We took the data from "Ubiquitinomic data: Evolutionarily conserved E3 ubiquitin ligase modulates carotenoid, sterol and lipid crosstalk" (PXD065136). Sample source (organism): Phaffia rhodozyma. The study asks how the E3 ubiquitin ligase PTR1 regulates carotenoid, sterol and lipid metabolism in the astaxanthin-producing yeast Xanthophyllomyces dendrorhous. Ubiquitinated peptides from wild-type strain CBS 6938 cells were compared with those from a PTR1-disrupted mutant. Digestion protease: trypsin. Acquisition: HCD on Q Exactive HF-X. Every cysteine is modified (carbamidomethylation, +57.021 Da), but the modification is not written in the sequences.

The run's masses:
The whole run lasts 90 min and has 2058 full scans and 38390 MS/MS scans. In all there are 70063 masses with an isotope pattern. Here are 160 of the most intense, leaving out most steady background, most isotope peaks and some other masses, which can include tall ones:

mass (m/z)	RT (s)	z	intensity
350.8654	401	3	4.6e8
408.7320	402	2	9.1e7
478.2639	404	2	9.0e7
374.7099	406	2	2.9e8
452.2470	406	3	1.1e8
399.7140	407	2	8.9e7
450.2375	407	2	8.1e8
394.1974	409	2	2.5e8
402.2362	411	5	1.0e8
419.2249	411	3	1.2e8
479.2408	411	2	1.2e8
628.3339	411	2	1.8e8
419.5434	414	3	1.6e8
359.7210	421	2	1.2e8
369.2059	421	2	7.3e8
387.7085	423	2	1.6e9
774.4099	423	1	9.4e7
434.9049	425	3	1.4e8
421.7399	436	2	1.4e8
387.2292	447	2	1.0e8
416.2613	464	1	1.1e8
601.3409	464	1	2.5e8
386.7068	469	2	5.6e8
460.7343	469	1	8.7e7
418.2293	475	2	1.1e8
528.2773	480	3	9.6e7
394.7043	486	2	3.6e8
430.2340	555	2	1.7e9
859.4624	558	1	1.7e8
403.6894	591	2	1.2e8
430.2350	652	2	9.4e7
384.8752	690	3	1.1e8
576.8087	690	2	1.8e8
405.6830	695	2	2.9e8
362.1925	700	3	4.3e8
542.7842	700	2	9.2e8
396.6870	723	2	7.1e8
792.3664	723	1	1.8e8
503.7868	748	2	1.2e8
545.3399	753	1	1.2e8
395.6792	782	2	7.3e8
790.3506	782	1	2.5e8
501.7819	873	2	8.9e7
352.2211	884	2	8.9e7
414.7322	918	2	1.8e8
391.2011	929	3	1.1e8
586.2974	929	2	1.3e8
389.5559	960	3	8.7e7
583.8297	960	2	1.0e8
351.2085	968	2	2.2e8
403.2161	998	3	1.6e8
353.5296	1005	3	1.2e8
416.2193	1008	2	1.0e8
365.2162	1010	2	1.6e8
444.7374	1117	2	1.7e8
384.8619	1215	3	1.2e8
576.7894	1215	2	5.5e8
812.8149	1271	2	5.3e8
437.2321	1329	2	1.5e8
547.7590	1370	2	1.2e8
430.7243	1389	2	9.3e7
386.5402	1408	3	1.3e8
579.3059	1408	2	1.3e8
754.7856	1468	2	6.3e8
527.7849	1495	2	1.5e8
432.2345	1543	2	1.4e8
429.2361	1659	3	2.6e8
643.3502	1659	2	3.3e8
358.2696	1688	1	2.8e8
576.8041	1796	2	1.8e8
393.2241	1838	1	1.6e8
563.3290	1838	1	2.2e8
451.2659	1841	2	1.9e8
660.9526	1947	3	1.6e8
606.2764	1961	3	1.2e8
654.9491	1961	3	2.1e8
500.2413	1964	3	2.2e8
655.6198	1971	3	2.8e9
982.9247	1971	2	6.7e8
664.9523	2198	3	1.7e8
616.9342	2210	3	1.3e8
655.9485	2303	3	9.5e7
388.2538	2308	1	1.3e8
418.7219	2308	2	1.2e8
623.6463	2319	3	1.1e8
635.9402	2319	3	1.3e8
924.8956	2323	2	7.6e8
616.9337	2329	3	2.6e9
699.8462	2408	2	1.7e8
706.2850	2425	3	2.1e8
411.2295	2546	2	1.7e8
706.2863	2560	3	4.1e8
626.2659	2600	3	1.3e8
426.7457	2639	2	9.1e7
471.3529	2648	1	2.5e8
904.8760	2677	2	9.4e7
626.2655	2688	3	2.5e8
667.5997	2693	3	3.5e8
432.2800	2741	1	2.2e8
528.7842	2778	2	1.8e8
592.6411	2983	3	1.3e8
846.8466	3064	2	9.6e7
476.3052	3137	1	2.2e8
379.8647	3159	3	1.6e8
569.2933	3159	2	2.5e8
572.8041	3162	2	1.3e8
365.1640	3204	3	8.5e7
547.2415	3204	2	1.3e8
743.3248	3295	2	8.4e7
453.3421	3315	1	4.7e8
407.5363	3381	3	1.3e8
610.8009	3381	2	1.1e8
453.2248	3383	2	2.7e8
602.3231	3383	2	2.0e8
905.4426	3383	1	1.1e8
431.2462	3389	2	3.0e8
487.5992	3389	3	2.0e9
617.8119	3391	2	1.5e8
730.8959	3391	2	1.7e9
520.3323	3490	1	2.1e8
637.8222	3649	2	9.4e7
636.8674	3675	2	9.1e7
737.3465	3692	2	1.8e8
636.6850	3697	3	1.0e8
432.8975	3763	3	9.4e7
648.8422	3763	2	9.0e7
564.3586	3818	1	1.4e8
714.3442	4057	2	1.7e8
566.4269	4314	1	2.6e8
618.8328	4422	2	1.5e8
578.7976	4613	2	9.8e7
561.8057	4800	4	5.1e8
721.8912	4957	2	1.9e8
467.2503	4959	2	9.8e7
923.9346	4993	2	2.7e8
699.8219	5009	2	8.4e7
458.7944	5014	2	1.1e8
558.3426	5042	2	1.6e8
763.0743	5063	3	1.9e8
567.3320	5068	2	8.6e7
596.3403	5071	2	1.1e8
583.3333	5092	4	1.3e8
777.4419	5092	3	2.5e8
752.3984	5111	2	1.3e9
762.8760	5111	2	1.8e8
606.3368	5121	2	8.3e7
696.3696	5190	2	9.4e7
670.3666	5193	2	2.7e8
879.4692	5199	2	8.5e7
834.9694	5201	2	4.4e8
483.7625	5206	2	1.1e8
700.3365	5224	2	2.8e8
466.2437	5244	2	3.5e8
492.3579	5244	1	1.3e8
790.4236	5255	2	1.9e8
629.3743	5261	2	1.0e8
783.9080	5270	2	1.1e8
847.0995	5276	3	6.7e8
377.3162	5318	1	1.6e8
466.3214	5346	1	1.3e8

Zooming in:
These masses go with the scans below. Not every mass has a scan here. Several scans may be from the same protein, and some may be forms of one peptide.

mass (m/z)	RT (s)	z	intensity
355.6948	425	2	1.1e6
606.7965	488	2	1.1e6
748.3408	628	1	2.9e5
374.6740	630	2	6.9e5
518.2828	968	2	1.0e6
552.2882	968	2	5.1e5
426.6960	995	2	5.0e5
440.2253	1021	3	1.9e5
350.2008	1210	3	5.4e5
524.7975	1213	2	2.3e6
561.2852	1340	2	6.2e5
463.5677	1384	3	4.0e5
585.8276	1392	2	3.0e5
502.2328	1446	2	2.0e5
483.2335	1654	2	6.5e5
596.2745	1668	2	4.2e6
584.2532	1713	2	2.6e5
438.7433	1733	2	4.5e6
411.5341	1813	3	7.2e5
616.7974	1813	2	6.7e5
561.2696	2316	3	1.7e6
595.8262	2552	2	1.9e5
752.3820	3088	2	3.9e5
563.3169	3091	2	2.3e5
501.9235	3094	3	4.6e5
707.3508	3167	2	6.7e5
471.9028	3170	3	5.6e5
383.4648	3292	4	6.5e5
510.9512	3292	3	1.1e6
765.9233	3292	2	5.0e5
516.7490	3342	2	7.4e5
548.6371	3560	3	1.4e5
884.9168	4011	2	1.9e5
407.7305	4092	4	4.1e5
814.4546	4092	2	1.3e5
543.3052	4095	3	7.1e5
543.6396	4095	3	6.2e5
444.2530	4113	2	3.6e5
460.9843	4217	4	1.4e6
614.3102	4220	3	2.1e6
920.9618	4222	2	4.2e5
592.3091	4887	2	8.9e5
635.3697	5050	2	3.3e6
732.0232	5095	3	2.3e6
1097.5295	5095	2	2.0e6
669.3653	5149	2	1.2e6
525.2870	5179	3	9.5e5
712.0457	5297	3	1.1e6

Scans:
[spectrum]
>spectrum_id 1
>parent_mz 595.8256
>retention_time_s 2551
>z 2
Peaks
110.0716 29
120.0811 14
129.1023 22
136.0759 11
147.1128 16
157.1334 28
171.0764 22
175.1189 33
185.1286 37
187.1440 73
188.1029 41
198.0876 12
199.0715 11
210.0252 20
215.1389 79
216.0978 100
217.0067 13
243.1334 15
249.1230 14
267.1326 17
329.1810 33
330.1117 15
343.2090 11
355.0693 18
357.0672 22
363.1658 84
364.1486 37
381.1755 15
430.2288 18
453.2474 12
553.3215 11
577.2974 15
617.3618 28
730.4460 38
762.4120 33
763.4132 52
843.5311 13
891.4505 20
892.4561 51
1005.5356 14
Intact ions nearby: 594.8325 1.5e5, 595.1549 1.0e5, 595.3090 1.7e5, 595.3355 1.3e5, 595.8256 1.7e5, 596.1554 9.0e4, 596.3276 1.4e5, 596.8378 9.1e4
Proposed peptide: ESMILK(gg)EVK - 90%
From: Adenylosuccinate synthetase (A0A0F7SNP7, Phaffia rhodozyma)
Marked peaks:
- 147.11: y1
- 617.36: y4
- 730.45: y5
- 843.53: y6
- 129.10: y1-H2O
- 199.07: b2-H2O
- 330.11: b3-H2O

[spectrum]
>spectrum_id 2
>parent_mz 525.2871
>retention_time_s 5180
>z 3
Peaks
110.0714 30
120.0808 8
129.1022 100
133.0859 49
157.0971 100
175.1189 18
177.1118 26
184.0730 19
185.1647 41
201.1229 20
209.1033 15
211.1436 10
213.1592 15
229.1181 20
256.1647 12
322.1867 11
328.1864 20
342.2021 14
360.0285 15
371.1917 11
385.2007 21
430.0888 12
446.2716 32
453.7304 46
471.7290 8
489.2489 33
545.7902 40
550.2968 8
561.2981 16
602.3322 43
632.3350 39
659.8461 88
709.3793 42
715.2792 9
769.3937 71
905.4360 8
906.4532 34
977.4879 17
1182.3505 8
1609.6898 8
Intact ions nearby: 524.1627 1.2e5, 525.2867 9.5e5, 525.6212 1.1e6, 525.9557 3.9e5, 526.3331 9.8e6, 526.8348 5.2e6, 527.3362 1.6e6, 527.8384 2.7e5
Proposed peptide: (carb)-LVDILAHHADVTAR - 80%
From: Adenylosuccinate synthetase (A0A0F7SNP7, Phaffia rhodozyma), if the peptide is right
Marked peaks:
- 175.12: y1
- 446.27: y4
- 561.30: y5
- 632.34: y6
- 769.39: y7
- 385.20: y7++
- 906.45: y8
- 453.73: y8++
- 977.49: y9
- 489.25: y9++
- 545.79: y10++
- 602.33: y11++
- 659.85: y12++
- 709.38: y13++
- 157.10: b1
- 256.16: b2
- 371.19: b3
- 129.10: a1
- 201.12: VT internal
- 209.10: AH internal
- 229.12: DI internal
- 322.19: LAH internal
- 328.19: VDI internal
- 342.20: DIL internal
- 110.07: immonium H

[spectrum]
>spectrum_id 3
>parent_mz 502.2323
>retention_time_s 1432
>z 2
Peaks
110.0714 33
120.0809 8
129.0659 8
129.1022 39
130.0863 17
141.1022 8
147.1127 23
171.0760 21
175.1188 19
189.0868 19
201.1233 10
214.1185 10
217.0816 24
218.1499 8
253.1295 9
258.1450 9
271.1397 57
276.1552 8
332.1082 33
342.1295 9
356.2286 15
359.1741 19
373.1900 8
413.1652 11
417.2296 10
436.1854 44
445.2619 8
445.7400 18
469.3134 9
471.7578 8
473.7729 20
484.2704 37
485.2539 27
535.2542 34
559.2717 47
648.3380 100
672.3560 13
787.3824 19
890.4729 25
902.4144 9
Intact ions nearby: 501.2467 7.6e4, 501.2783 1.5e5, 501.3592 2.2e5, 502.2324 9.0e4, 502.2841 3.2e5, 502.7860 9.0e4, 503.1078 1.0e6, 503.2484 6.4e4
Proposed peptide: TDDLPDEAK - 99%
From: Uncharacterized protein (A0A0F7SK35, Phaffia rhodozyma)
Marked peaks:
- 147.11: y1
- 218.15: y2
- 559.27: y5
- 672.36: y6
- 787.38: y7
- 902.41: y8
- 217.08: b2
- 332.11: b3
- 129.10: y1-H2O
- 130.09: y1-NH3
- 201.12: y2-NH3
- 189.09: a2
- 342.13: PDE internal
- 413.17: PDEA internal

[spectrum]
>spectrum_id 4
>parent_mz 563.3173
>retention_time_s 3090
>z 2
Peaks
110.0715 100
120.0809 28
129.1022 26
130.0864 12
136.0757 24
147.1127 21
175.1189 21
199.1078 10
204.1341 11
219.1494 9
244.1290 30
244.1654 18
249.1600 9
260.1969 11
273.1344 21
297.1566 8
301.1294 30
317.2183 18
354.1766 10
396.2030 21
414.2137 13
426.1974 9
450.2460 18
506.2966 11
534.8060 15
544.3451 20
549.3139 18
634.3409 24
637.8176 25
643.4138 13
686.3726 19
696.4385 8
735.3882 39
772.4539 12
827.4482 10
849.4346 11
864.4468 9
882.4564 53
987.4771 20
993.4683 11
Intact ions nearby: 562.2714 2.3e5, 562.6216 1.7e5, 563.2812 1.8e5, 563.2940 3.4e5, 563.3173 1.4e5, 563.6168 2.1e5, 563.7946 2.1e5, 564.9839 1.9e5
Proposed peptide: (pyro)-QK(gg)EVGNILK - 90%
From: Protein required for fusion of vesicles in vesicular transport, alpha-SNAP (A0A0F7SHM4, Phaffia rhodozyma)
Marked peaks:
- 147.11: y1
- 260.20: y2
- 244.17: y4++
- 544.35: y5
- 643.41: y6
- 772.45: y7
- 354.18: b2
- 129.10: y1-H2O
- 130.09: y1-NH3
Probable co-eluting peptide: HYIPAEQYHVFQR (3+), giving y1 175.12, b2 301.13, b3 414.21, y3 450.25, y4 549.31, y5 686.37, y6 849.43

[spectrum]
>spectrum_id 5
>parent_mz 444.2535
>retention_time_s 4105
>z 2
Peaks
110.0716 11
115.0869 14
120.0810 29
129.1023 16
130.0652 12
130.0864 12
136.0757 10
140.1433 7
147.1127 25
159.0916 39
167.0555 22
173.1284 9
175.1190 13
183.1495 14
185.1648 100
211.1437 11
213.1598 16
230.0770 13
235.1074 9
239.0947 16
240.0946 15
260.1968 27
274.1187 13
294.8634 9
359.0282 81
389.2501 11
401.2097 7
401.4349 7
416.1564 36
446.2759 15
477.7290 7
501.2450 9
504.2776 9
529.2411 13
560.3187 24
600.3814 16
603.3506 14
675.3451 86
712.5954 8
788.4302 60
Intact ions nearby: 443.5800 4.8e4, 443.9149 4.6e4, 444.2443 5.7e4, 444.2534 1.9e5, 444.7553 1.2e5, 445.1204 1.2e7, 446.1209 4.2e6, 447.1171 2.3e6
Proposed peptide: VLDNWLK - 99%
From: Imidazoleglycerol phosphate synthase (A0A0F7SEN8, Phaffia rhodozyma)
Marked peaks:
- 147.11: y1
- 260.20: y2
- 446.28: y3
- 560.32: y4
- 675.35: y5
- 788.43: y6
- 213.16: b2
- 129.10: y1-H2O
- 130.09: y1-NH3
- 185.16: a2
- 230.08: DN internal
- 416.16: DNW internal
- 529.24: LDNW internal
- 159.09: immonium W

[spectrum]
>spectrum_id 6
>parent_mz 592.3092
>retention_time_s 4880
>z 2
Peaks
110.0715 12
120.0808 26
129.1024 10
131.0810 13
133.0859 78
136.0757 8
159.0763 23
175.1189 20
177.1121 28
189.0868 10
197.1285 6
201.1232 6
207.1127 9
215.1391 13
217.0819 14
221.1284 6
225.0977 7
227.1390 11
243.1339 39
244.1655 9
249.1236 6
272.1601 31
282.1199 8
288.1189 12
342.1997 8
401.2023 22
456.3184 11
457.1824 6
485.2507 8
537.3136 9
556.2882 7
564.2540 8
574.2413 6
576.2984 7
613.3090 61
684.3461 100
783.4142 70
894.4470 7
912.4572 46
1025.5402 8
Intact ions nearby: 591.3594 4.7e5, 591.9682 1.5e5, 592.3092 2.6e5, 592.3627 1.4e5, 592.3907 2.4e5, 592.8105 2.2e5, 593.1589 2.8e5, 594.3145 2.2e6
Proposed peptide: SALEVAGAYFR - 99%
From: Imidazoleglycerol phosphate synthase (A0A0F7SEN8, Phaffia rhodozyma)
Marked peaks:
- 175.12: y1
- 485.25: y3
- 556.29: y4
- 613.31: y5
- 684.35: y6
- 783.41: y7
- 912.46: y8
- 1025.54: y9
- 159.08: b2
- 272.16: b3
- 401.20: b4
- 894.45: y8-H2O
- 131.08: a2
- 244.17: a3
- 215.14: LE-CO internal
- 243.13: LE internal
- 342.20: LEV internal
- 120.08: immonium F
- 136.08: immonium Y

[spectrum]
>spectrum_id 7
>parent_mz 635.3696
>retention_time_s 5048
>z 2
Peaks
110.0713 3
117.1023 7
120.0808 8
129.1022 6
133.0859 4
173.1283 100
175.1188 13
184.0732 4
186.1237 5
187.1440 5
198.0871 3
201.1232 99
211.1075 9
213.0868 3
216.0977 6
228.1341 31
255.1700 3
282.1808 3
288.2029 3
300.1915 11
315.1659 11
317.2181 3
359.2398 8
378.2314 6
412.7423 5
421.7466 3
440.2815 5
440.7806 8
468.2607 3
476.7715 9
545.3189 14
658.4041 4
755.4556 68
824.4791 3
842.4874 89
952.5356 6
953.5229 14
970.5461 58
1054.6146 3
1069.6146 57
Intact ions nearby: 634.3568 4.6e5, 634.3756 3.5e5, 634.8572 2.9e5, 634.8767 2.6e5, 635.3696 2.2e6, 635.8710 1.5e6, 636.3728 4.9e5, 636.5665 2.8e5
Proposed peptide: TVVQSPIWALR - 99%
From: Ring finger protein (A0A0F7SJC1, Phaffia rhodozyma)
Marked peaks:
- 175.12: y1
- 288.20: y2
- 359.24: y3
- 545.32: y4
- 658.40: y5
- 755.46: y6
- 378.23: y6++
- 842.49: y7
- 421.75: y7++
- 970.55: y8
- 1069.61: y9
- 201.12: b2
- 300.19: b3
- 824.48: y7-H2O
- 412.74: y7-H2O++
- 952.54: y8-H2O
- 953.52: y8-NH3
- 476.77: y8-H2O++
- 282.18: b3-H2O
- 173.13: a2
- 198.09: QS-H2O internal
- 216.10: QS internal
- 228.13: VQ internal
- 315.17: VQS internal
- 468.26: PIWA internal

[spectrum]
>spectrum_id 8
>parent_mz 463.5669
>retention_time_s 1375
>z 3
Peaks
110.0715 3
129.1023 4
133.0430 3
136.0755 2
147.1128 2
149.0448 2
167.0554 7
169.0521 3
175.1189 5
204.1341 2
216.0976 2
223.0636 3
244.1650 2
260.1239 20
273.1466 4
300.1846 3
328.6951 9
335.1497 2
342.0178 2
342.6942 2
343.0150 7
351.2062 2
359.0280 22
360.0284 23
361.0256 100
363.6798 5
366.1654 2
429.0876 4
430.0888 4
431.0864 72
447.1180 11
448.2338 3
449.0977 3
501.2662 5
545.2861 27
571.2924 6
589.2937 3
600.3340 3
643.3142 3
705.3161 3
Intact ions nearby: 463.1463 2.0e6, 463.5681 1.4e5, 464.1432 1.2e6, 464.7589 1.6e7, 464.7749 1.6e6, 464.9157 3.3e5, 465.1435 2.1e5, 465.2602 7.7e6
Proposed peptide: RGK(gg)DLCPLCR - 90%
From: Ring finger protein (A0A0F7SJC1, Phaffia rhodozyma)
Marked peaks:
- 175.12: y1
- 335.15: y2
- 448.23: y3
- 545.29: y4
- 273.15: y4++
- 705.32: y5
- 571.29: b4
- 342.69: b5++
- 133.04: immonium C(cam)

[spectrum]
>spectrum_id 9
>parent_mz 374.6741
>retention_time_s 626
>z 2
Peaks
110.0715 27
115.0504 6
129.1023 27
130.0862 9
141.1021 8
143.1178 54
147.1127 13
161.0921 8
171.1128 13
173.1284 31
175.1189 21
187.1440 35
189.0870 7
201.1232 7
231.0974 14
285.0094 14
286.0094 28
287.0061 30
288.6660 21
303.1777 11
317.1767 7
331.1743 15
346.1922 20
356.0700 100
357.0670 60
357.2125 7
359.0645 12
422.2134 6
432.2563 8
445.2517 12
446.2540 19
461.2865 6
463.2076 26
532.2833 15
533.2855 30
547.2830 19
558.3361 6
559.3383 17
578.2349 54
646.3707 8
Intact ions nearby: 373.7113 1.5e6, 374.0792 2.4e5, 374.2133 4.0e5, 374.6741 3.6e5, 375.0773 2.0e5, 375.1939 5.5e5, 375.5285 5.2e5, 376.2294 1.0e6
Proposed peptide: GLDCAGR - 95%
From: Adenylosuccinate synthetase (A0A0F7SNP7, Phaffia rhodozyma)
Marked peaks:
- 175.12: y1
- 303.18: y3
- 463.21: y4
- 578.23: y5
- 171.11: b2
- 143.12: a2

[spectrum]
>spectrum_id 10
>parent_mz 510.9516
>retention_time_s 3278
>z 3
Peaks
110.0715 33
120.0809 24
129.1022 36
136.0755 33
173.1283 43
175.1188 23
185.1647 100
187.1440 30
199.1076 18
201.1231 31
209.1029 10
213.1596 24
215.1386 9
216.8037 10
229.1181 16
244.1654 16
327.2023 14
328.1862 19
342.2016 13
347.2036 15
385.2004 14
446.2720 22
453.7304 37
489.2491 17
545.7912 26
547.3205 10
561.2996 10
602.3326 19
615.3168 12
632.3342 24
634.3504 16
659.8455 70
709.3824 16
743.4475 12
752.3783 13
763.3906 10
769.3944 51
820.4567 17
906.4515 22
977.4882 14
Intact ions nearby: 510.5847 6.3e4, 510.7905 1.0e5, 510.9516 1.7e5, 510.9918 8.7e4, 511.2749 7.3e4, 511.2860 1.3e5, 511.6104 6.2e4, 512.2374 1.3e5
Proposed peptide: LVDILAHHADVTAR - 99%
From: Adenylosuccinate synthetase (A0A0F7SNP7, Phaffia rhodozyma)
Marked peaks:
- 175.12: y1
- 347.20: y3
- 446.27: y4
- 561.30: y5
- 632.33: y6
- 769.39: y7
- 385.20: y7++
- 906.45: y8
- 453.73: y8++
- 977.49: y9
- 489.25: y9++
- 545.79: y10++
- 602.33: y11++
- 659.85: y12++
- 709.38: y13++
- 213.16: b2
- 328.19: b3
- 185.16: a2
- 173.13: VT-CO internal
- 201.12: VT internal
- 209.10: AH internal
- 229.12: DI internal
- 342.20: DIL internal
- 110.07: immonium H

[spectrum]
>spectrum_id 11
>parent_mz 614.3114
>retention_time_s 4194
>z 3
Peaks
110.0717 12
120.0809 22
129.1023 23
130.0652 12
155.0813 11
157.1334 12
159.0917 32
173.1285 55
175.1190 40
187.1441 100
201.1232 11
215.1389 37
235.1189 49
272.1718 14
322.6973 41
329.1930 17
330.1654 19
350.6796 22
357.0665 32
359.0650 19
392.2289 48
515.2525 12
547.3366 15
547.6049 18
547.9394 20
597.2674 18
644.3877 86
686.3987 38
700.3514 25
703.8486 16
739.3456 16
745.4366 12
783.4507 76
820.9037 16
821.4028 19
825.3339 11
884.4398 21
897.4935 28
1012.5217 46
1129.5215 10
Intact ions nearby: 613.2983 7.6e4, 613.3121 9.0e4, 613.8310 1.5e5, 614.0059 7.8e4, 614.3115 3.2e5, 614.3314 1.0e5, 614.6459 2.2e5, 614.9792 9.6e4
Proposed peptide: SIPHMGWSEATPFKPR - 90%
From: Imidazoleglycerol phosphate synthase (A0A0F7SEN8, Phaffia rhodozyma)
Marked peaks:
- 175.12: y1
- 272.17: y2
- 547.34: y4
- 644.39: y5
- 322.70: y5++
- 745.44: y6
- 703.85: y12++
- 515.25: y13+++
- 820.90: y14++
- 547.60: y14+++
- 201.12: b2
- 173.13: a2
- 110.07: immonium H
- 120.08: immonium F
- 159.09: immonium W
- 547.94: y14+++ M+1
- 821.40: y14++ M+1
Probable co-eluting peptide: TLDNPPFLGPR (2+), giving b2 215.14, y3 329.19, b3 330.17, y6 686.40, y7 783.45, y8 897.49, y9 1012.52

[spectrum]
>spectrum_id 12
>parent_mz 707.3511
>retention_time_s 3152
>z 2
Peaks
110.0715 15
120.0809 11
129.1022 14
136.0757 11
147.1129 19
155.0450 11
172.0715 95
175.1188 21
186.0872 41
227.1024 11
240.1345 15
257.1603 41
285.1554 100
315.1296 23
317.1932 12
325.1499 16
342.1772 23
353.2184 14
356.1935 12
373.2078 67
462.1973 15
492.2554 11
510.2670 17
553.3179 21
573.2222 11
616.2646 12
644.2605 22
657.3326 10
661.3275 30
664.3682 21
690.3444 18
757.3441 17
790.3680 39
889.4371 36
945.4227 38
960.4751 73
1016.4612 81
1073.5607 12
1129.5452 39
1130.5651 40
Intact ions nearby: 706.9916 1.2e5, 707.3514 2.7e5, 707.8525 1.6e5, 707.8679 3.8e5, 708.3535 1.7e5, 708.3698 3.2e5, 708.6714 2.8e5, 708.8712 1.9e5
Proposed peptide: GNILACQFHPEK - 99%
From: Imidazoleglycerol phosphate synthase (A0A0F7SEN8, Phaffia rhodozyma)
Marked peaks:
- 147.11: y1
- 373.21: y3
- 510.27: y4
- 657.33: y5
- 945.42: y7
- 1016.46: y8
- 1129.55: y9
- 172.07: b2
- 285.16: b3
- 129.10: y1-H2O
- 492.26: y4-H2O
- 155.05: b2-NH3
- 257.16: a3
- 227.10: PE internal
- 573.22: CQFH internal
- 110.07: immonium H
- 120.08: immonium F
Probable co-eluting peptide: ANVGIAVEGATDAAR (2+), giving y1 175.12, b2 186.09, y3 317.19, b4 342.18, y7 661.33, y8 790.37, y9 889.44, y10 960.48, y11 1073.56

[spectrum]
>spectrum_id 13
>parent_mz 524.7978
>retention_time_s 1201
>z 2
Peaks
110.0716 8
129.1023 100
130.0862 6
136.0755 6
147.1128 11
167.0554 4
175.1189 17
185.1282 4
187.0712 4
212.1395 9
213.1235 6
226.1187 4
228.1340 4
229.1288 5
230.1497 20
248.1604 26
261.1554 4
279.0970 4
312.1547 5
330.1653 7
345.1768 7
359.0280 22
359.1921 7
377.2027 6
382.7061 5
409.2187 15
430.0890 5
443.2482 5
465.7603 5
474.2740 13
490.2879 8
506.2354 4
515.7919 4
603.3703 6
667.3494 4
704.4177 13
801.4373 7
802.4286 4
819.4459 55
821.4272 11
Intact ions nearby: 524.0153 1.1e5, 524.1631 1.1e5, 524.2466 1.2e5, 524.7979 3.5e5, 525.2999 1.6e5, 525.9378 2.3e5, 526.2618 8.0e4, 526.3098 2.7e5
Proposed peptide: TKDTLLETK - 99%
From: Uncharacterized protein (A0A0F7SK35, Phaffia rhodozyma)
Marked peaks:
- 147.11: y1
- 248.16: y2
- 377.20: y3
- 490.29: y4
- 603.37: y5
- 704.42: y6
- 819.45: y7
- 474.27: y8++
- 230.15: b2
- 345.18: b3
- 801.44: b7
- 129.10: y1-H2O
- 130.09: y1-NH3
- 359.19: y3-H2O
- 465.76: y8-NH3++
- 212.14: b2-H2O
- 213.12: b2-NH3
- 515.79: parent-H2O++
- 312.15: DTL-H2O internal
- 330.17: DTL internal
- 443.25: DTLL internal

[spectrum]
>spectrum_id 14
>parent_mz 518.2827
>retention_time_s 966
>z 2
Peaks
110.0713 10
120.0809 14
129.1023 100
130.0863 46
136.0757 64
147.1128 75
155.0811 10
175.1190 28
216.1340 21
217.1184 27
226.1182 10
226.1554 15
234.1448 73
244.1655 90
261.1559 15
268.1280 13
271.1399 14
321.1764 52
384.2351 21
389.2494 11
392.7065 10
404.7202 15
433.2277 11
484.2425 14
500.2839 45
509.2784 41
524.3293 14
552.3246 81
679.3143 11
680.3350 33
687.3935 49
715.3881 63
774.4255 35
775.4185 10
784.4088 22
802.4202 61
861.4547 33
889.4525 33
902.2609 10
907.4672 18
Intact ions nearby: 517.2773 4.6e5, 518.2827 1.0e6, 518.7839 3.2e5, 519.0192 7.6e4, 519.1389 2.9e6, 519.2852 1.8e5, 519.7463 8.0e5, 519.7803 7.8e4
Proposed peptide: RGIGPAYSSK - 99%
From: Adenylosuccinate synthetase (A0A0F7SNP7, Phaffia rhodozyma)
Marked peaks:
- 147.11: y1
- 234.14: y2
- 321.18: y3
- 484.24: y4
- 384.24: b4
- 552.32: b6
- 715.39: b7
- 802.42: b8
- 889.45: b9
- 129.10: y1-H2O
- 130.09: y1-NH3
- 216.13: y2-H2O
- 217.12: y2-NH3
- 784.41: b8-H2O
- 392.71: b8-H2O++
- 524.33: a6
- 687.39: a7
- 774.43: a8
- 861.45: a9
- 509.28: parent-H2O++
- 155.08: GP internal
- 226.12: GPA internal
- 136.08: immonium Y

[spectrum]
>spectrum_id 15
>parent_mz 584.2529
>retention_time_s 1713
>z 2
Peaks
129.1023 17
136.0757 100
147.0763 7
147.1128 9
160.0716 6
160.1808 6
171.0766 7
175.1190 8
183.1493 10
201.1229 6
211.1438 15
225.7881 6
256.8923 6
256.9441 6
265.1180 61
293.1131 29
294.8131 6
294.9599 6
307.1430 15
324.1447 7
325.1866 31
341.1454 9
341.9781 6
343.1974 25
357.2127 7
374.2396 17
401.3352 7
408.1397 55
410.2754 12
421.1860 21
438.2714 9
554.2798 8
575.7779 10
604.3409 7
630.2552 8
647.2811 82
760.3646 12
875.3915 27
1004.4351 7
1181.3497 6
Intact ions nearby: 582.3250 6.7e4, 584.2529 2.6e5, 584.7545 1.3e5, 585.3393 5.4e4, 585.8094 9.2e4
Proposed peptide: YEDLPENCK - 99%
From: Adenylosuccinate synthetase (A0A0F7SNP7, Phaffia rhodozyma)
Marked peaks:
- 147.11: y1
- 307.14: y2
- 421.19: y3
- 647.28: y5
- 324.14: y5++
- 760.36: y6
- 875.39: y7
- 1004.44: y8
- 293.11: b2
- 408.14: b3
- 129.10: y1-H2O
- 630.26: y5-NH3
- 265.12: a2
- 183.15: LP-CO internal
- 211.14: LP internal
- 341.15: PEN internal
- 136.08: immonium Y

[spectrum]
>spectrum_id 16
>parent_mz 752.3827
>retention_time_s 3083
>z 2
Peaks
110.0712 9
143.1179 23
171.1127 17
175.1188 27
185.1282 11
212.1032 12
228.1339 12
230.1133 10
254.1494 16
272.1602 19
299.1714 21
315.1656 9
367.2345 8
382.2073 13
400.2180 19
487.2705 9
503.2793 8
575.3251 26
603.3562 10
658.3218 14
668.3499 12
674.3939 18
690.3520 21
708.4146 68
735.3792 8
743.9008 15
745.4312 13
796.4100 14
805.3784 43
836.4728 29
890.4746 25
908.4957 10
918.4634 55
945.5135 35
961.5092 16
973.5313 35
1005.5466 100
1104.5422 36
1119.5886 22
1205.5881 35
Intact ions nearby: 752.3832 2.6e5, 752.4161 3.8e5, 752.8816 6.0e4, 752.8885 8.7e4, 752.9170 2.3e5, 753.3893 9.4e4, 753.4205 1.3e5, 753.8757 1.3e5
Proposed peptide: AVQTWLDDTGK(gg)R - 99%
From: Ring finger protein (A0A0F7SJC1, Phaffia rhodozyma)
Marked peaks:
- 175.12: y1
- 575.33: y4
- 690.35: y5
- 805.38: y6
- 918.46: y7
- 1104.54: y8
- 1205.59: y9
- 171.11: b2
- 299.17: b3
- 400.22: b4
- 658.32: y10-H2O++
- 382.21: b4-H2O
- 143.12: a2
- 212.10: QT-H2O internal
- 228.13: VQ internal
- 230.11: QT internal

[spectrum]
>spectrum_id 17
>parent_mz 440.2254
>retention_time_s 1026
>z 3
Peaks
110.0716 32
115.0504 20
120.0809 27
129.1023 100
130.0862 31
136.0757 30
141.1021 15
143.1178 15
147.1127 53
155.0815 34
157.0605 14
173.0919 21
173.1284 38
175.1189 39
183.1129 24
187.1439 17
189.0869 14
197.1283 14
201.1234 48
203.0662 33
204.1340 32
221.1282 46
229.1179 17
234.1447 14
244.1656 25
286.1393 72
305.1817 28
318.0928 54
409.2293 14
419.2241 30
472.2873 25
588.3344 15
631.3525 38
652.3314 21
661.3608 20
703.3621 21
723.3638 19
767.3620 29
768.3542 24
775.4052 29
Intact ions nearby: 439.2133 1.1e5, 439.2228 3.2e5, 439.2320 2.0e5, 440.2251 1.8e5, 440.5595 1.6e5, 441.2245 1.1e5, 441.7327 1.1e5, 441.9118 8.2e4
Proposed peptide: ISDDLNK(gg)NTGK - 99%
From: Nicotinate phosphoribosyltransferase (A0A0F7SKF2, Phaffia rhodozyma)
Marked peaks:
- 147.11: y1
- 204.13: y2
- 305.18: y3
- 419.22: y4
- 661.36: y5
- 775.41: y6
- 201.12: b2
- 129.10: y1-H2O
- 130.09: y1-NH3
- 183.11: b2-H2O
- 173.13: a2
- 318.09: SDD internal

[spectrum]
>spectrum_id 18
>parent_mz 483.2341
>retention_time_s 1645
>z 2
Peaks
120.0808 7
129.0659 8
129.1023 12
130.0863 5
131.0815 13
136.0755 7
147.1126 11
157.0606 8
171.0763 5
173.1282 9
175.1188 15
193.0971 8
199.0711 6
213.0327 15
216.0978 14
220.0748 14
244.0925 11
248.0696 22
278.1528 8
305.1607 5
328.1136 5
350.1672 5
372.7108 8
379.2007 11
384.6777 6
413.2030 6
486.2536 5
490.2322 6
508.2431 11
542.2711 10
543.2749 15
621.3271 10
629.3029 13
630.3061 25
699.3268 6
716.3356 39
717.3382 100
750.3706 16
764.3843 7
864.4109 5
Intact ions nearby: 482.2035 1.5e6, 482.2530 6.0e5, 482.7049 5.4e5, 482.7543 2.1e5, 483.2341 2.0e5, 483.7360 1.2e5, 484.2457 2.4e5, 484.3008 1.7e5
Proposed peptide: TNELETMK - 99%
From: Uncharacterized conserved protein BCN92 (A0A0F7SQQ7, Phaffia rhodozyma)
Marked peaks:
- 147.11: y1
- 278.15: y2
- 379.20: y3
- 508.24: y4
- 621.33: y5
- 750.37: y6
- 864.41: y7
- 216.10: b2
- 129.10: y1-H2O
- 130.09: y1-NH3
- 490.23: y4-H2O
- 199.07: b2-NH3
- 328.11: b3-NH3

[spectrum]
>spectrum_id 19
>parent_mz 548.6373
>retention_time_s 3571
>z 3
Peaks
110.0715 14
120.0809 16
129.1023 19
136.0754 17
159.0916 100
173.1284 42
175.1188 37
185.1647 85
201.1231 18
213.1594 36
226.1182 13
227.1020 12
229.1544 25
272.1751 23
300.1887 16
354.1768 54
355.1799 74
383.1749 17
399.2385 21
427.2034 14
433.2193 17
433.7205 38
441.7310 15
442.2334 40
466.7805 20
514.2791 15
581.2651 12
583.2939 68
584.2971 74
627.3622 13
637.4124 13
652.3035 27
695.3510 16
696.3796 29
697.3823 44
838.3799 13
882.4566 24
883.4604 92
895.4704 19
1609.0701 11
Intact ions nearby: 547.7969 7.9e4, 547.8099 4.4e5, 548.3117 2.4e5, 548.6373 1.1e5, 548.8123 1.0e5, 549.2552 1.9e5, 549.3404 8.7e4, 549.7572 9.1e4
Proposed peptide: LRPM(ox)IVDGVSYLHK - 60%
From: Adenylosuccinate synthetase (A0A0F7SNP7, Phaffia rhodozyma), if the peptide is right
Marked peaks:
- 514.28: b4
- 627.36: b5
- 129.10: y1-H2O
- 175.12: b3-H2O++
- 110.07: immonium H
- 136.08: immonium Y

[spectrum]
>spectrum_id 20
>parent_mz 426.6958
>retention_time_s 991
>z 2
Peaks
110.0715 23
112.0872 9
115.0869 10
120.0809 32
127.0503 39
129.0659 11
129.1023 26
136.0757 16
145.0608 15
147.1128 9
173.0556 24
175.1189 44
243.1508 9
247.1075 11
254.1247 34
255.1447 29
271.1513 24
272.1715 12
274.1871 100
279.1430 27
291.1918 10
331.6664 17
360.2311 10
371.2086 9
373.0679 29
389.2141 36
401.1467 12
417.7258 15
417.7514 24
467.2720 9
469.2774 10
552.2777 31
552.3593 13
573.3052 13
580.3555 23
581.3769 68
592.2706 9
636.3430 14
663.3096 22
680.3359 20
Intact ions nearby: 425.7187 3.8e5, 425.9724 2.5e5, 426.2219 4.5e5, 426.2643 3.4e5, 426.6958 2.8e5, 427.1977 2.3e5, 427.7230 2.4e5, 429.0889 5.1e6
Proposed peptide: GDQYDVR - 99%
From: Imidazoleglycerol phosphate synthase (A0A0F7SEN8, Phaffia rhodozyma)
Marked peaks:
- 175.12: y1
- 274.19: y2
- 389.21: y3
- 552.28: y4
- 680.34: y5
- 173.06: b2
- 663.31: y5-NH3
- 331.67: y5-H2O++
- 145.06: a2
- 112.09: immonium R-NH3
- 136.08: immonium Y

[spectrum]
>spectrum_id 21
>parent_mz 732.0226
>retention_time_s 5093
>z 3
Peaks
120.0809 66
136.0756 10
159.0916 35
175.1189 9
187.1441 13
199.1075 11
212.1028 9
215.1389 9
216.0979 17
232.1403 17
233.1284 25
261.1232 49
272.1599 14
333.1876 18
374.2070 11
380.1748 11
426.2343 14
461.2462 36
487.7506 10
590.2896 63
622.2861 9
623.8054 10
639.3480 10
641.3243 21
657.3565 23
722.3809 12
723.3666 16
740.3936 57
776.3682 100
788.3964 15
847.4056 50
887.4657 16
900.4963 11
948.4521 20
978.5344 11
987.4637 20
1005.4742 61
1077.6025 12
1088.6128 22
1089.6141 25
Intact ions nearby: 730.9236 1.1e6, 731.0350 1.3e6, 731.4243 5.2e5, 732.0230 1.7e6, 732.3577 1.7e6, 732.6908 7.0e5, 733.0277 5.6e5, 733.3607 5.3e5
Proposed peptide: TPNLTNVFSSQGTAWEQTGR - 99%
From: Uncharacterized protein (A0A0F7SK35, Phaffia rhodozyma)
Marked peaks:
- 175.12: y1
- 232.14: y2
- 333.19: y3
- 461.25: y4
- 590.29: y5
- 776.37: y6
- 847.41: y7
- 948.45: y8
- 1005.47: y9
- 199.11: b2
- 426.23: b4
- 641.32: b6
- 740.39: b7
- 887.47: b8
- 380.17: y6-NH3++
- 987.46: y9-H2O
- 722.38: b7-H2O
- 723.37: b7-NH3
- 187.14: LT-CO internal
- 212.10: PN internal
- 215.14: LT internal
- 216.10: TN internal
- 639.35: PNLTNV internal
- 120.08: immonium F
- 159.09: immonium W

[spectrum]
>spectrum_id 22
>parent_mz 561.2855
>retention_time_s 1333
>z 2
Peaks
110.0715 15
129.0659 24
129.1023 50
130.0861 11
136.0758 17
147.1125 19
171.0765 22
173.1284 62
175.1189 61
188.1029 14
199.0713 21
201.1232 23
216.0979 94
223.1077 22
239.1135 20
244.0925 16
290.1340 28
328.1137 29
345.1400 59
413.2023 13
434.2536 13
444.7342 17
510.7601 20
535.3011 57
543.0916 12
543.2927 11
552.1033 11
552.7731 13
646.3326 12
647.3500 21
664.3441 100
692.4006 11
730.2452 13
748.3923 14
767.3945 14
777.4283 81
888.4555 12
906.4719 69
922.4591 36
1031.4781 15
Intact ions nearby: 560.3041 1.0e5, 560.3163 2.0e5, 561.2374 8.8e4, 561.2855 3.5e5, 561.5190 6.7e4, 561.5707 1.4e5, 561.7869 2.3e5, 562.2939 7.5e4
Against scan 18, the neutral mass is about 156.10 Da heavier. Recurring here: that scan's b2. Shifted by that mass: that scan's y2 to 434.25 (y3 here), y3 to 535.30 (y4 here), y4 to 664.34 (y5 here), y5 to 777.43 (y6 here), y6 to 906.47 (y7 here).
Proposed peptide: TNELETMKR - 99%
From: Uncharacterized conserved protein BCN92 (A0A0F7SQQ7, Phaffia rhodozyma)
Marked peaks:
- 175.12: y1
- 434.25: y3
- 535.30: y4
- 664.34: y5
- 777.43: y6
- 906.47: y7
- 510.76: y8++
- 216.10: b2
- 345.14: b3
- 646.33: y5-H2O
- 888.46: y7-H2O
- 444.73: y7-H2O++
- 199.07: b2-NH3
- 328.11: b3-NH3
- 188.10: a2
- 552.77: parent-NH3++
- 244.09: NE internal

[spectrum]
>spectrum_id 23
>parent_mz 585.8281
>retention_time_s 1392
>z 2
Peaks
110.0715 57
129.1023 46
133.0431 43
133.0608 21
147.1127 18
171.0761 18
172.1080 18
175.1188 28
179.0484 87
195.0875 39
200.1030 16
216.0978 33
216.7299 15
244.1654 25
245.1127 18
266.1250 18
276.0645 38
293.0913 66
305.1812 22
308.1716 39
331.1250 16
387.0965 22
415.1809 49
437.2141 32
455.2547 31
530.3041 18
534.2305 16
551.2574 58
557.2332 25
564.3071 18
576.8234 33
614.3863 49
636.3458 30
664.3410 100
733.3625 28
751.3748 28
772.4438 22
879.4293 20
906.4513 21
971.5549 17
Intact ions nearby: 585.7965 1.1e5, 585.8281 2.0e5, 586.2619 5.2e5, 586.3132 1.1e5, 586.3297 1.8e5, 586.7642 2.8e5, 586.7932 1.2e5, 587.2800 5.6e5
Proposed peptide: QAAGTQPVLTGK - 90%
From: Imidazoleglycerol phosphate synthase (A0A0F7SEN8, Phaffia rhodozyma)
Marked peaks:
- 147.11: y1
- 305.18: y3
- 614.39: y6
- 971.55: y10
- 200.10: b2
- 129.10: y1-H2O
- 172.11: a2
- 576.82: parent-H2O++

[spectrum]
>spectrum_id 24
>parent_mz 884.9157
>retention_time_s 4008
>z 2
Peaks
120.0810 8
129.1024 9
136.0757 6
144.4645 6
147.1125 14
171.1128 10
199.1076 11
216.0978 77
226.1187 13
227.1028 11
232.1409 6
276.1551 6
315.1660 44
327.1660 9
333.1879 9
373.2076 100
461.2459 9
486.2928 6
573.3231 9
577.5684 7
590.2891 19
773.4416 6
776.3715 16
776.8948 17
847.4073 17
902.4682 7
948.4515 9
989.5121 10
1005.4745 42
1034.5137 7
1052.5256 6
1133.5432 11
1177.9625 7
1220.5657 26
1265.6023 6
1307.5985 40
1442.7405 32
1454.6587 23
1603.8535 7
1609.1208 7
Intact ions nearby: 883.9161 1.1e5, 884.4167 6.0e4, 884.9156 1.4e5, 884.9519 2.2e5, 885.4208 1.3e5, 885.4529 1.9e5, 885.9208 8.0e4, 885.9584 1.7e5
Relative to scan 21, the neutral mass is about 425.23 Da lighter. Shared peaks include that scan's y2, y3, y4, y5, y6, y7, y8 and y9. Moved by the same mass: scan 21's b6 to 216.10 (b2 here), b7 to 315.17 (b3 here).
Proposed peptide: TNVFSSQGTAWEQTGR - 99%
From: Uncharacterized protein (A0A0F7SK35, Phaffia rhodozyma)
Marked peaks:
- 232.14: y2
- 333.19: y3
- 461.25: y4
- 590.29: y5
- 776.37: y6
- 847.41: y7
- 948.45: y8
- 1005.47: y9
- 1133.54: y10
- 1220.57: y11
- 1307.60: y12
- 1454.66: y13
- 216.10: b2
- 315.17: b3
- 120.08: immonium F

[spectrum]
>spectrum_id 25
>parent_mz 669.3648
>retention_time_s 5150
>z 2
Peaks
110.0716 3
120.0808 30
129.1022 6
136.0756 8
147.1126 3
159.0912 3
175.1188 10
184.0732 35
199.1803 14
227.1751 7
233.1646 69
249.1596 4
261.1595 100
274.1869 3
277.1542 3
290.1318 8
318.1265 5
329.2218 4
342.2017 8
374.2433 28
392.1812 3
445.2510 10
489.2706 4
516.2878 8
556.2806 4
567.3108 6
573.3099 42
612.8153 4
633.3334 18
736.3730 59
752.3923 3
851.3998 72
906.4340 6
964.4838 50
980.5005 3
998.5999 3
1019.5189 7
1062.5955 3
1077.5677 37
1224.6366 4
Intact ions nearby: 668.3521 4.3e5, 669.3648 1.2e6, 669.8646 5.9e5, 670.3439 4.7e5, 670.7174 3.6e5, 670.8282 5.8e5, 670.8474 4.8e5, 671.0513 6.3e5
Proposed peptide: LFLLDYGAGNVR - 99%
From: Imidazoleglycerol phosphate synthase (A0A0F7SEN8, Phaffia rhodozyma)
Marked peaks:
- 175.12: y1
- 274.19: y2
- 445.25: y4
- 516.29: y5
- 573.31: y6
- 736.37: y7
- 851.40: y8
- 964.48: y9
- 1077.57: y10
- 1224.64: y11
- 612.82: y11++
- 261.16: b2
- 374.24: b3
- 556.28: y6-NH3
- 233.16: a2
- 199.18: LL-CO internal
- 227.18: LL internal
- 342.20: LLD internal
- 392.18: LDY internal
- 489.27: FLLD internal
- 120.08: immonium F
- 136.08: immonium Y

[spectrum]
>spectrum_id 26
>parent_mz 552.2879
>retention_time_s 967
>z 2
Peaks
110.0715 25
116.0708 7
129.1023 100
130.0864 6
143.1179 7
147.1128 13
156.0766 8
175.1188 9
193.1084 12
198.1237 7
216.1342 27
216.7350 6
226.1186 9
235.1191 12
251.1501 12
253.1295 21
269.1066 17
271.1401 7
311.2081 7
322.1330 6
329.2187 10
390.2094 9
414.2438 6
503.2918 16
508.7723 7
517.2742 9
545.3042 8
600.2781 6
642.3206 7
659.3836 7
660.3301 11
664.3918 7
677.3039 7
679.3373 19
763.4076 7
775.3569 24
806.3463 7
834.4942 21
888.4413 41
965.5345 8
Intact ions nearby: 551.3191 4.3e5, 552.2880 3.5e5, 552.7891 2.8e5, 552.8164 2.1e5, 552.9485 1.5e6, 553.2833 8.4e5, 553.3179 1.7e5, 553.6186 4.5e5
Proposed peptide: SKLDDAANAAK - 99%
From: Uncharacterized protein (A0A0F7SK35, Phaffia rhodozyma)
Marked peaks:
- 147.11: y1
- 545.30: y6
- 660.33: y7
- 775.36: y8
- 888.44: y9
- 508.77: y10++
- 216.13: b2
- 329.22: b3
- 129.10: y1-H2O
- 130.09: y1-NH3
- 642.32: y7-H2O
- 198.12: b2-H2O
- 311.21: b3-H2O

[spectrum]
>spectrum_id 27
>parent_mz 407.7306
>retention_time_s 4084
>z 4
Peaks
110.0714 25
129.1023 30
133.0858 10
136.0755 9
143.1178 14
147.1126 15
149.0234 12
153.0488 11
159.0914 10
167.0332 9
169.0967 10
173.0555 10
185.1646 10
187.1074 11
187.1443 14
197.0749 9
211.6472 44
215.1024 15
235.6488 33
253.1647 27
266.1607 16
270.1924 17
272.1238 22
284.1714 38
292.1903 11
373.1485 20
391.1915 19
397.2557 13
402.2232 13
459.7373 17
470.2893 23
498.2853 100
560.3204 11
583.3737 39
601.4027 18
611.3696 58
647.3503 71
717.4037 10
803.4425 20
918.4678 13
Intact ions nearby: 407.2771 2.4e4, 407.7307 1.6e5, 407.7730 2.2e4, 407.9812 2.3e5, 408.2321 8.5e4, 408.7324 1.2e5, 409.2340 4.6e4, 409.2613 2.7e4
Proposed peptide: LRPMIVDGVSYLHK - 99%
From: Adenylosuccinate synthetase (A0A0F7SNP7, Phaffia rhodozyma)
Marked peaks:
- 147.11: y1
- 284.17: y2
- 397.26: y3
- 560.32: y4
- 647.35: y5
- 803.44: y7
- 402.22: y7++
- 918.47: y8
- 459.74: y8++
- 270.19: b2
- 498.29: b4
- 611.37: b5
- 129.10: y1-H2O
- 266.16: y2-H2O
- 253.16: b2-NH3
- 470.29: a4
- 583.37: a5
- 169.10: VS-H2O internal
- 173.06: DG internal
- 187.11: VS internal
- 215.10: VD internal
- 272.12: VDG internal
- 110.07: immonium H
- 136.08: immonium Y

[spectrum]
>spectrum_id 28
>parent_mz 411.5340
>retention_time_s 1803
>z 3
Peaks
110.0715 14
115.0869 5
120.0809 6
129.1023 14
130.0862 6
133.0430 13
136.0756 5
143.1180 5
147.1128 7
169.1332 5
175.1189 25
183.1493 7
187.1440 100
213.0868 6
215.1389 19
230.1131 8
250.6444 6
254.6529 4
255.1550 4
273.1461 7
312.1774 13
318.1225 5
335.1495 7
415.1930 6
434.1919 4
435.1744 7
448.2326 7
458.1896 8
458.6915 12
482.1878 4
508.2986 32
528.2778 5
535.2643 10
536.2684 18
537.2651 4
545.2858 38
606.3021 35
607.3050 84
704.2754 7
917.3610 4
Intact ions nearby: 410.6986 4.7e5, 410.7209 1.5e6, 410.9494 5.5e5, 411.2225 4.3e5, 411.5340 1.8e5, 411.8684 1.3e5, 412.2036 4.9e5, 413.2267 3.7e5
Compared with scan 8, the neutral mass is about 156.10 Da lighter. Recurring here: scan 8's y1, y2, y3, y4 and y4++. Moved by the same mass: that scan's b4 to 415.19 (b3 here).
Proposed peptide: GK(gg)DLCPLCR - 99%
From: Ring finger protein (A0A0F7SJC1, Phaffia rhodozyma)
Marked peaks:
- 175.12: y1
- 335.15: y2
- 448.23: y3
- 545.29: y4
- 273.15: y4++
- 415.19: b3
- 528.28: b4
- 318.12: y2-NH3
- 133.04: immonium C(cam)

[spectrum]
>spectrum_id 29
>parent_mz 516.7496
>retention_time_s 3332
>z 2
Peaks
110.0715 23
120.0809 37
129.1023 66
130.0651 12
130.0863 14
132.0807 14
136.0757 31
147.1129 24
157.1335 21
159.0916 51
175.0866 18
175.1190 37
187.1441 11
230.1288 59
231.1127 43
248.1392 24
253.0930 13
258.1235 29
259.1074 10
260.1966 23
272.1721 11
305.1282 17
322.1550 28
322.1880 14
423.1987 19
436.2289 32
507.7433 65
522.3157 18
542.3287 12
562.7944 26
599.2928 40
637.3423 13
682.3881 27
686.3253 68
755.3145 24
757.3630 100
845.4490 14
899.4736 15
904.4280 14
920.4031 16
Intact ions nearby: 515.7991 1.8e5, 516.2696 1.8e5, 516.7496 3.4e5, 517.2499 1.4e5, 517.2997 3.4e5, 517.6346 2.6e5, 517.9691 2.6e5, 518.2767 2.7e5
Proposed peptide: QFASYNFR - 99%
From: Uncharacterized conserved protein BCN92 (A0A0F7SQQ7, Phaffia rhodozyma)
Marked peaks:
- 175.12: y1
- 322.19: y2
- 436.23: y3
- 599.29: y4
- 686.33: y5
- 757.36: y6
- 904.43: y7
- 258.12: b2-H2O
- 259.11: b2-NH3
- 248.14: a2
- 507.74: parent-H2O++
- 120.08: immonium F
- 136.08: immonium Y

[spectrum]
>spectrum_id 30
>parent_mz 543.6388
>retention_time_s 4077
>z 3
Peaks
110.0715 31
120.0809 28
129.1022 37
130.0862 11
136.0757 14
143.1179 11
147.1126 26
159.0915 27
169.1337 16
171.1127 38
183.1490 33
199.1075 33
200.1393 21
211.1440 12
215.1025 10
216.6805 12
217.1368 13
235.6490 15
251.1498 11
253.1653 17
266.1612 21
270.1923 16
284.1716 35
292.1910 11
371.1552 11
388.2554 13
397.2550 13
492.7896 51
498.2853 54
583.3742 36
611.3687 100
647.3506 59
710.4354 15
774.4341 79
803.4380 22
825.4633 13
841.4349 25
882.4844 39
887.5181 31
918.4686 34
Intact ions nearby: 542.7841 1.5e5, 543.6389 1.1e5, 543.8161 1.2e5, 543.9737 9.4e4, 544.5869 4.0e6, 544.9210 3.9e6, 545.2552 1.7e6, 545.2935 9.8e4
Proposed peptide: LRPMIVDGVSYLHK as its M+1 isotope - 99%
From: Adenylosuccinate synthetase (A0A0F7SNP7, Phaffia rhodozyma)
Marked peaks:
- 147.11: y1
- 284.17: y2
- 397.26: y3
- 647.35: y5
- 803.44: y7
- 918.47: y8
- 270.19: b2
- 498.29: b4
- 611.37: b5
- 710.44: b6
- 825.46: b7
- 882.48: b8
- 129.10: y1-H2O
- 130.09: y1-NH3
- 266.16: y2-H2O
- 253.17: b2-NH3
- 583.37: a5
- 215.10: VD internal
- 251.15: LH internal
- 110.07: immonium H
- 136.08: immonium Y

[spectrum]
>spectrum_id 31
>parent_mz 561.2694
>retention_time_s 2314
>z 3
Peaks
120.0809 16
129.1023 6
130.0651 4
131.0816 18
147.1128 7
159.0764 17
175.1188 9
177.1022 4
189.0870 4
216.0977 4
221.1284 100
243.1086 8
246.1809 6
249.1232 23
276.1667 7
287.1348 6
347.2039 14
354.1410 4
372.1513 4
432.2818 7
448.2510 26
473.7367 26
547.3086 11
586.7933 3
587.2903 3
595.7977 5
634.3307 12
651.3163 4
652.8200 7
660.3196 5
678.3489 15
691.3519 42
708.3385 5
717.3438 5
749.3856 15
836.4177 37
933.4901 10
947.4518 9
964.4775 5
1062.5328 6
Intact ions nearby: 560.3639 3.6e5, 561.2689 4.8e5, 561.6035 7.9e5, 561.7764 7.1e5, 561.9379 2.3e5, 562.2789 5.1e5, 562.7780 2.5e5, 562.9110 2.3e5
Proposed peptide: TFEGGQEK(gg)GWTATR - 99%
From: Uncharacterized protein (A0A0F7SKW4, Phaffia rhodozyma)
Marked peaks:
- 175.12: y1
- 276.17: y2
- 347.20: y3
- 448.25: y4
- 634.33: y5
- 691.35: y6
- 933.49: y7
- 1062.53: y8
- 595.80: y9++
- 652.82: y11++
- 717.34: y12++
- 249.12: b2
- 586.79: y9-H2O++
- 587.29: y9-NH3++
- 708.34: y12-H2O++
- 221.13: a2
- 243.11: GGQ internal
- 372.15: EGGQ internal
- 120.08: immonium F
Probable co-eluting peptide: SAQSAMDSVVK (2+), giving y1 147.11, b2 159.08, y2 246.18, b3 287.13, y4 432.28, y5 547.31, y6 678.35, y7 749.39, y8 836.42, y9 964.48

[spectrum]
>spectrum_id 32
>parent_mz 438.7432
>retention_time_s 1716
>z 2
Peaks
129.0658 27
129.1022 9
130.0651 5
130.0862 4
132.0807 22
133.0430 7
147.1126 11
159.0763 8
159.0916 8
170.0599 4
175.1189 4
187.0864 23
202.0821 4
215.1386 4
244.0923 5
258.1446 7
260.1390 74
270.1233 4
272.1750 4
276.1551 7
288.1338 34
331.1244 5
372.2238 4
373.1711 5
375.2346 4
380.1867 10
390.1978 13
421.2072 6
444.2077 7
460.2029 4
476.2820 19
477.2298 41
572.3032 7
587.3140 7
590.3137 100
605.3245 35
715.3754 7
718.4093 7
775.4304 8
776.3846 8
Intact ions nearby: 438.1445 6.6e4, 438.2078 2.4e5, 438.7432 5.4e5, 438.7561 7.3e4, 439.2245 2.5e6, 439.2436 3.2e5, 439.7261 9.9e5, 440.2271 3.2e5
Proposed peptide: TGIETISR - 99%
From: Imidazoleglycerol phosphate synthase (A0A0F7SEN8, Phaffia rhodozyma)
Marked peaks:
- 175.12: y1
- 375.23: y3
- 476.28: y4
- 605.32: y5
- 718.41: y6
- 775.43: y7
- 159.08: b2
- 587.31: y5-H2O

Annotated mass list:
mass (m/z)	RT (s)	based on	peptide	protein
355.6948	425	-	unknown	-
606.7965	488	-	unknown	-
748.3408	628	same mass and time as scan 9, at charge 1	GLDCAGR	Adenylosuccinate synthetase (A0A0F7SNP7)
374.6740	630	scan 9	GLDCAGR	Adenylosuccinate synthetase (A0A0F7SNP7)
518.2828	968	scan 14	RGIGPAYSSK	Adenylosuccinate synthetase (A0A0F7SNP7)
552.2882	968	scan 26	SKLDDAANAAK	Uncharacterized protein (A0A0F7SK35)
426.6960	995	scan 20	GDQYDVR	Imidazoleglycerol phosphate synthase (A0A0F7SEN8)
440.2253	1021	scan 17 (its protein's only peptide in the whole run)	ISDDLNK(gg)NTGK	Nicotinate phosphoribosyltransferase (A0A0F7SKF2) (rests on one peptide)
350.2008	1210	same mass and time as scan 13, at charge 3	TKDTLLETK	Uncharacterized protein (A0A0F7SK35)
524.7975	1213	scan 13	TKDTLLETK	Uncharacterized protein (A0A0F7SK35)
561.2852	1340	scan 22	TNELETMKR	Uncharacterized conserved protein BCN92 (A0A0F7SQQ7)
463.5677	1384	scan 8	RGK(gg)DLCPLCR	Ring finger protein (A0A0F7SJC1)
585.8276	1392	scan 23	QAAGTQPVLTGK	Imidazoleglycerol phosphate synthase (A0A0F7SEN8)
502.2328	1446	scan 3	TDDLPDEAK	Uncharacterized protein (A0A0F7SK35)
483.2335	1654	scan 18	TNELETMK	Uncharacterized conserved protein BCN92 (A0A0F7SQQ7)
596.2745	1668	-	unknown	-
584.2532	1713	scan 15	YEDLPENCK	Adenylosuccinate synthetase (A0A0F7SNP7)
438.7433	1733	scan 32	TGIETISR	Imidazoleglycerol phosphate synthase (A0A0F7SEN8)
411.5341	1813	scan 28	GK(gg)DLCPLCR	Ring finger protein (A0A0F7SJC1)
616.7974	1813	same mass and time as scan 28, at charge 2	GK(gg)DLCPLCR	Ring finger protein (A0A0F7SJC1)
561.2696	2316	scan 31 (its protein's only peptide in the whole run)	TFEGGQEK(gg)GWTATR	Uncharacterized protein (A0A0F7SKW4) (rests on one peptide)
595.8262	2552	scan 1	ESMILK(gg)EVK	Adenylosuccinate synthetase (A0A0F7SNP7)
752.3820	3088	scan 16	AVQTWLDDTGK(gg)R	Ring finger protein (A0A0F7SJC1)
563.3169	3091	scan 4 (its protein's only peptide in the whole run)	(pyro)-QK(gg)EVGNILK	Protein required for fusion of vesicles in vesicular transport, alpha-SNAP (A0A0F7SHM4) (rests on one peptide)
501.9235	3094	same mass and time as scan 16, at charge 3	AVQTWLDDTGK(gg)R	Ring finger protein (A0A0F7SJC1)
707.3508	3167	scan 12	GNILACQFHPEK	Imidazoleglycerol phosphate synthase (A0A0F7SEN8)
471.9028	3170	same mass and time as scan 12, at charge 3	GNILACQFHPEK	Imidazoleglycerol phosphate synthase (A0A0F7SEN8)
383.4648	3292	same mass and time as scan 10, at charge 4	LVDILAHHADVTAR	Adenylosuccinate synthetase (A0A0F7SNP7)
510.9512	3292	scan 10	LVDILAHHADVTAR	Adenylosuccinate synthetase (A0A0F7SNP7)
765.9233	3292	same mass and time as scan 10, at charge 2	LVDILAHHADVTAR	Adenylosuccinate synthetase (A0A0F7SNP7)
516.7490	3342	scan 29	QFASYNFR	Uncharacterized conserved protein BCN92 (A0A0F7SQQ7)
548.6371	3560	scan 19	LRPM(ox)IVDGVSYLHK (uncertain)	Adenylosuccinate synthetase (A0A0F7SNP7), if the peptide is right
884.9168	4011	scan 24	TNVFSSQGTAWEQTGR	Uncharacterized protein (A0A0F7SK35)
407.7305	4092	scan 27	LRPMIVDGVSYLHK	Adenylosuccinate synthetase (A0A0F7SNP7)
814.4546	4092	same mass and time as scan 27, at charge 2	LRPMIVDGVSYLHK	Adenylosuccinate synthetase (A0A0F7SNP7)
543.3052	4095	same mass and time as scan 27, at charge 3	LRPMIVDGVSYLHK	Adenylosuccinate synthetase (A0A0F7SNP7)
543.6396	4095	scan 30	LRPMIVDGVSYLHK as its M+1 isotope	Adenylosuccinate synthetase (A0A0F7SNP7)
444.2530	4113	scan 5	VLDNWLK	Imidazoleglycerol phosphate synthase (A0A0F7SEN8)
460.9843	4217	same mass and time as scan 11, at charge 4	SIPHMGWSEATPFKPR	Imidazoleglycerol phosphate synthase (A0A0F7SEN8)
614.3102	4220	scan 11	SIPHMGWSEATPFKPR	Imidazoleglycerol phosphate synthase (A0A0F7SEN8)
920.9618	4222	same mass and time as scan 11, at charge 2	SIPHMGWSEATPFKPR	Imidazoleglycerol phosphate synthase (A0A0F7SEN8)
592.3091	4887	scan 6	SALEVAGAYFR	Imidazoleglycerol phosphate synthase (A0A0F7SEN8)
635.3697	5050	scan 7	TVVQSPIWALR	Ring finger protein (A0A0F7SJC1)
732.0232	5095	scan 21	TPNLTNVFSSQGTAWEQTGR	Uncharacterized protein (A0A0F7SK35)
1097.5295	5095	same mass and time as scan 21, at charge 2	TPNLTNVFSSQGTAWEQTGR	Uncharacterized protein (A0A0F7SK35)
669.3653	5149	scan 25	LFLLDYGAGNVR	Imidazoleglycerol phosphate synthase (A0A0F7SEN8)
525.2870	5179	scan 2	(carb)-LVDILAHHADVTAR (uncertain)	Adenylosuccinate synthetase (A0A0F7SNP7), if the peptide is right
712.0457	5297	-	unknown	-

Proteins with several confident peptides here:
- Scans 1, 9, 10, 14, 15, 27 and 30: 6 peptides of Adenylosuccinate synthetase (A0A0F7SNP7, Phaffia rhodozyma). These scans cover residues 27-40, 102-108, 143-152, 205-218, 395-403 and 427-435 of its 435 residues. Scans 2 and 19 may belong here too.
- Scans 3, 13, 21, 24 and 26: 5 peptides of Uncharacterized protein (A0A0F7SK35, Phaffia rhodozyma). These scans cover residues 34-44 and 57-94 of its 124 residues.
- Scans 5, 6, 11, 12, 20, 23, 25 and 32: 8 peptides of Imidazoleglycerol phosphate synthase (A0A0F7SEN8, Phaffia rhodozyma). These scans cover residues 8-19, 126-141, 195-206, 214-220, 270-276, 357-367 and 390-409 of its 1557 residues.
- Scans 7, 8, 16 and 28: 4 peptides of Ring finger protein (A0A0F7SJC1, Phaffia rhodozyma). These scans cover residues 163-174, 389-399 and 817-826 of its 882 residues.
- Scans 18, 22 and 29: 3 peptides of Uncharacterized conserved protein BCN92 (A0A0F7SQQ7, Phaffia rhodozyma). These scans cover residues 23-30 and 61-69 of its 115 residues.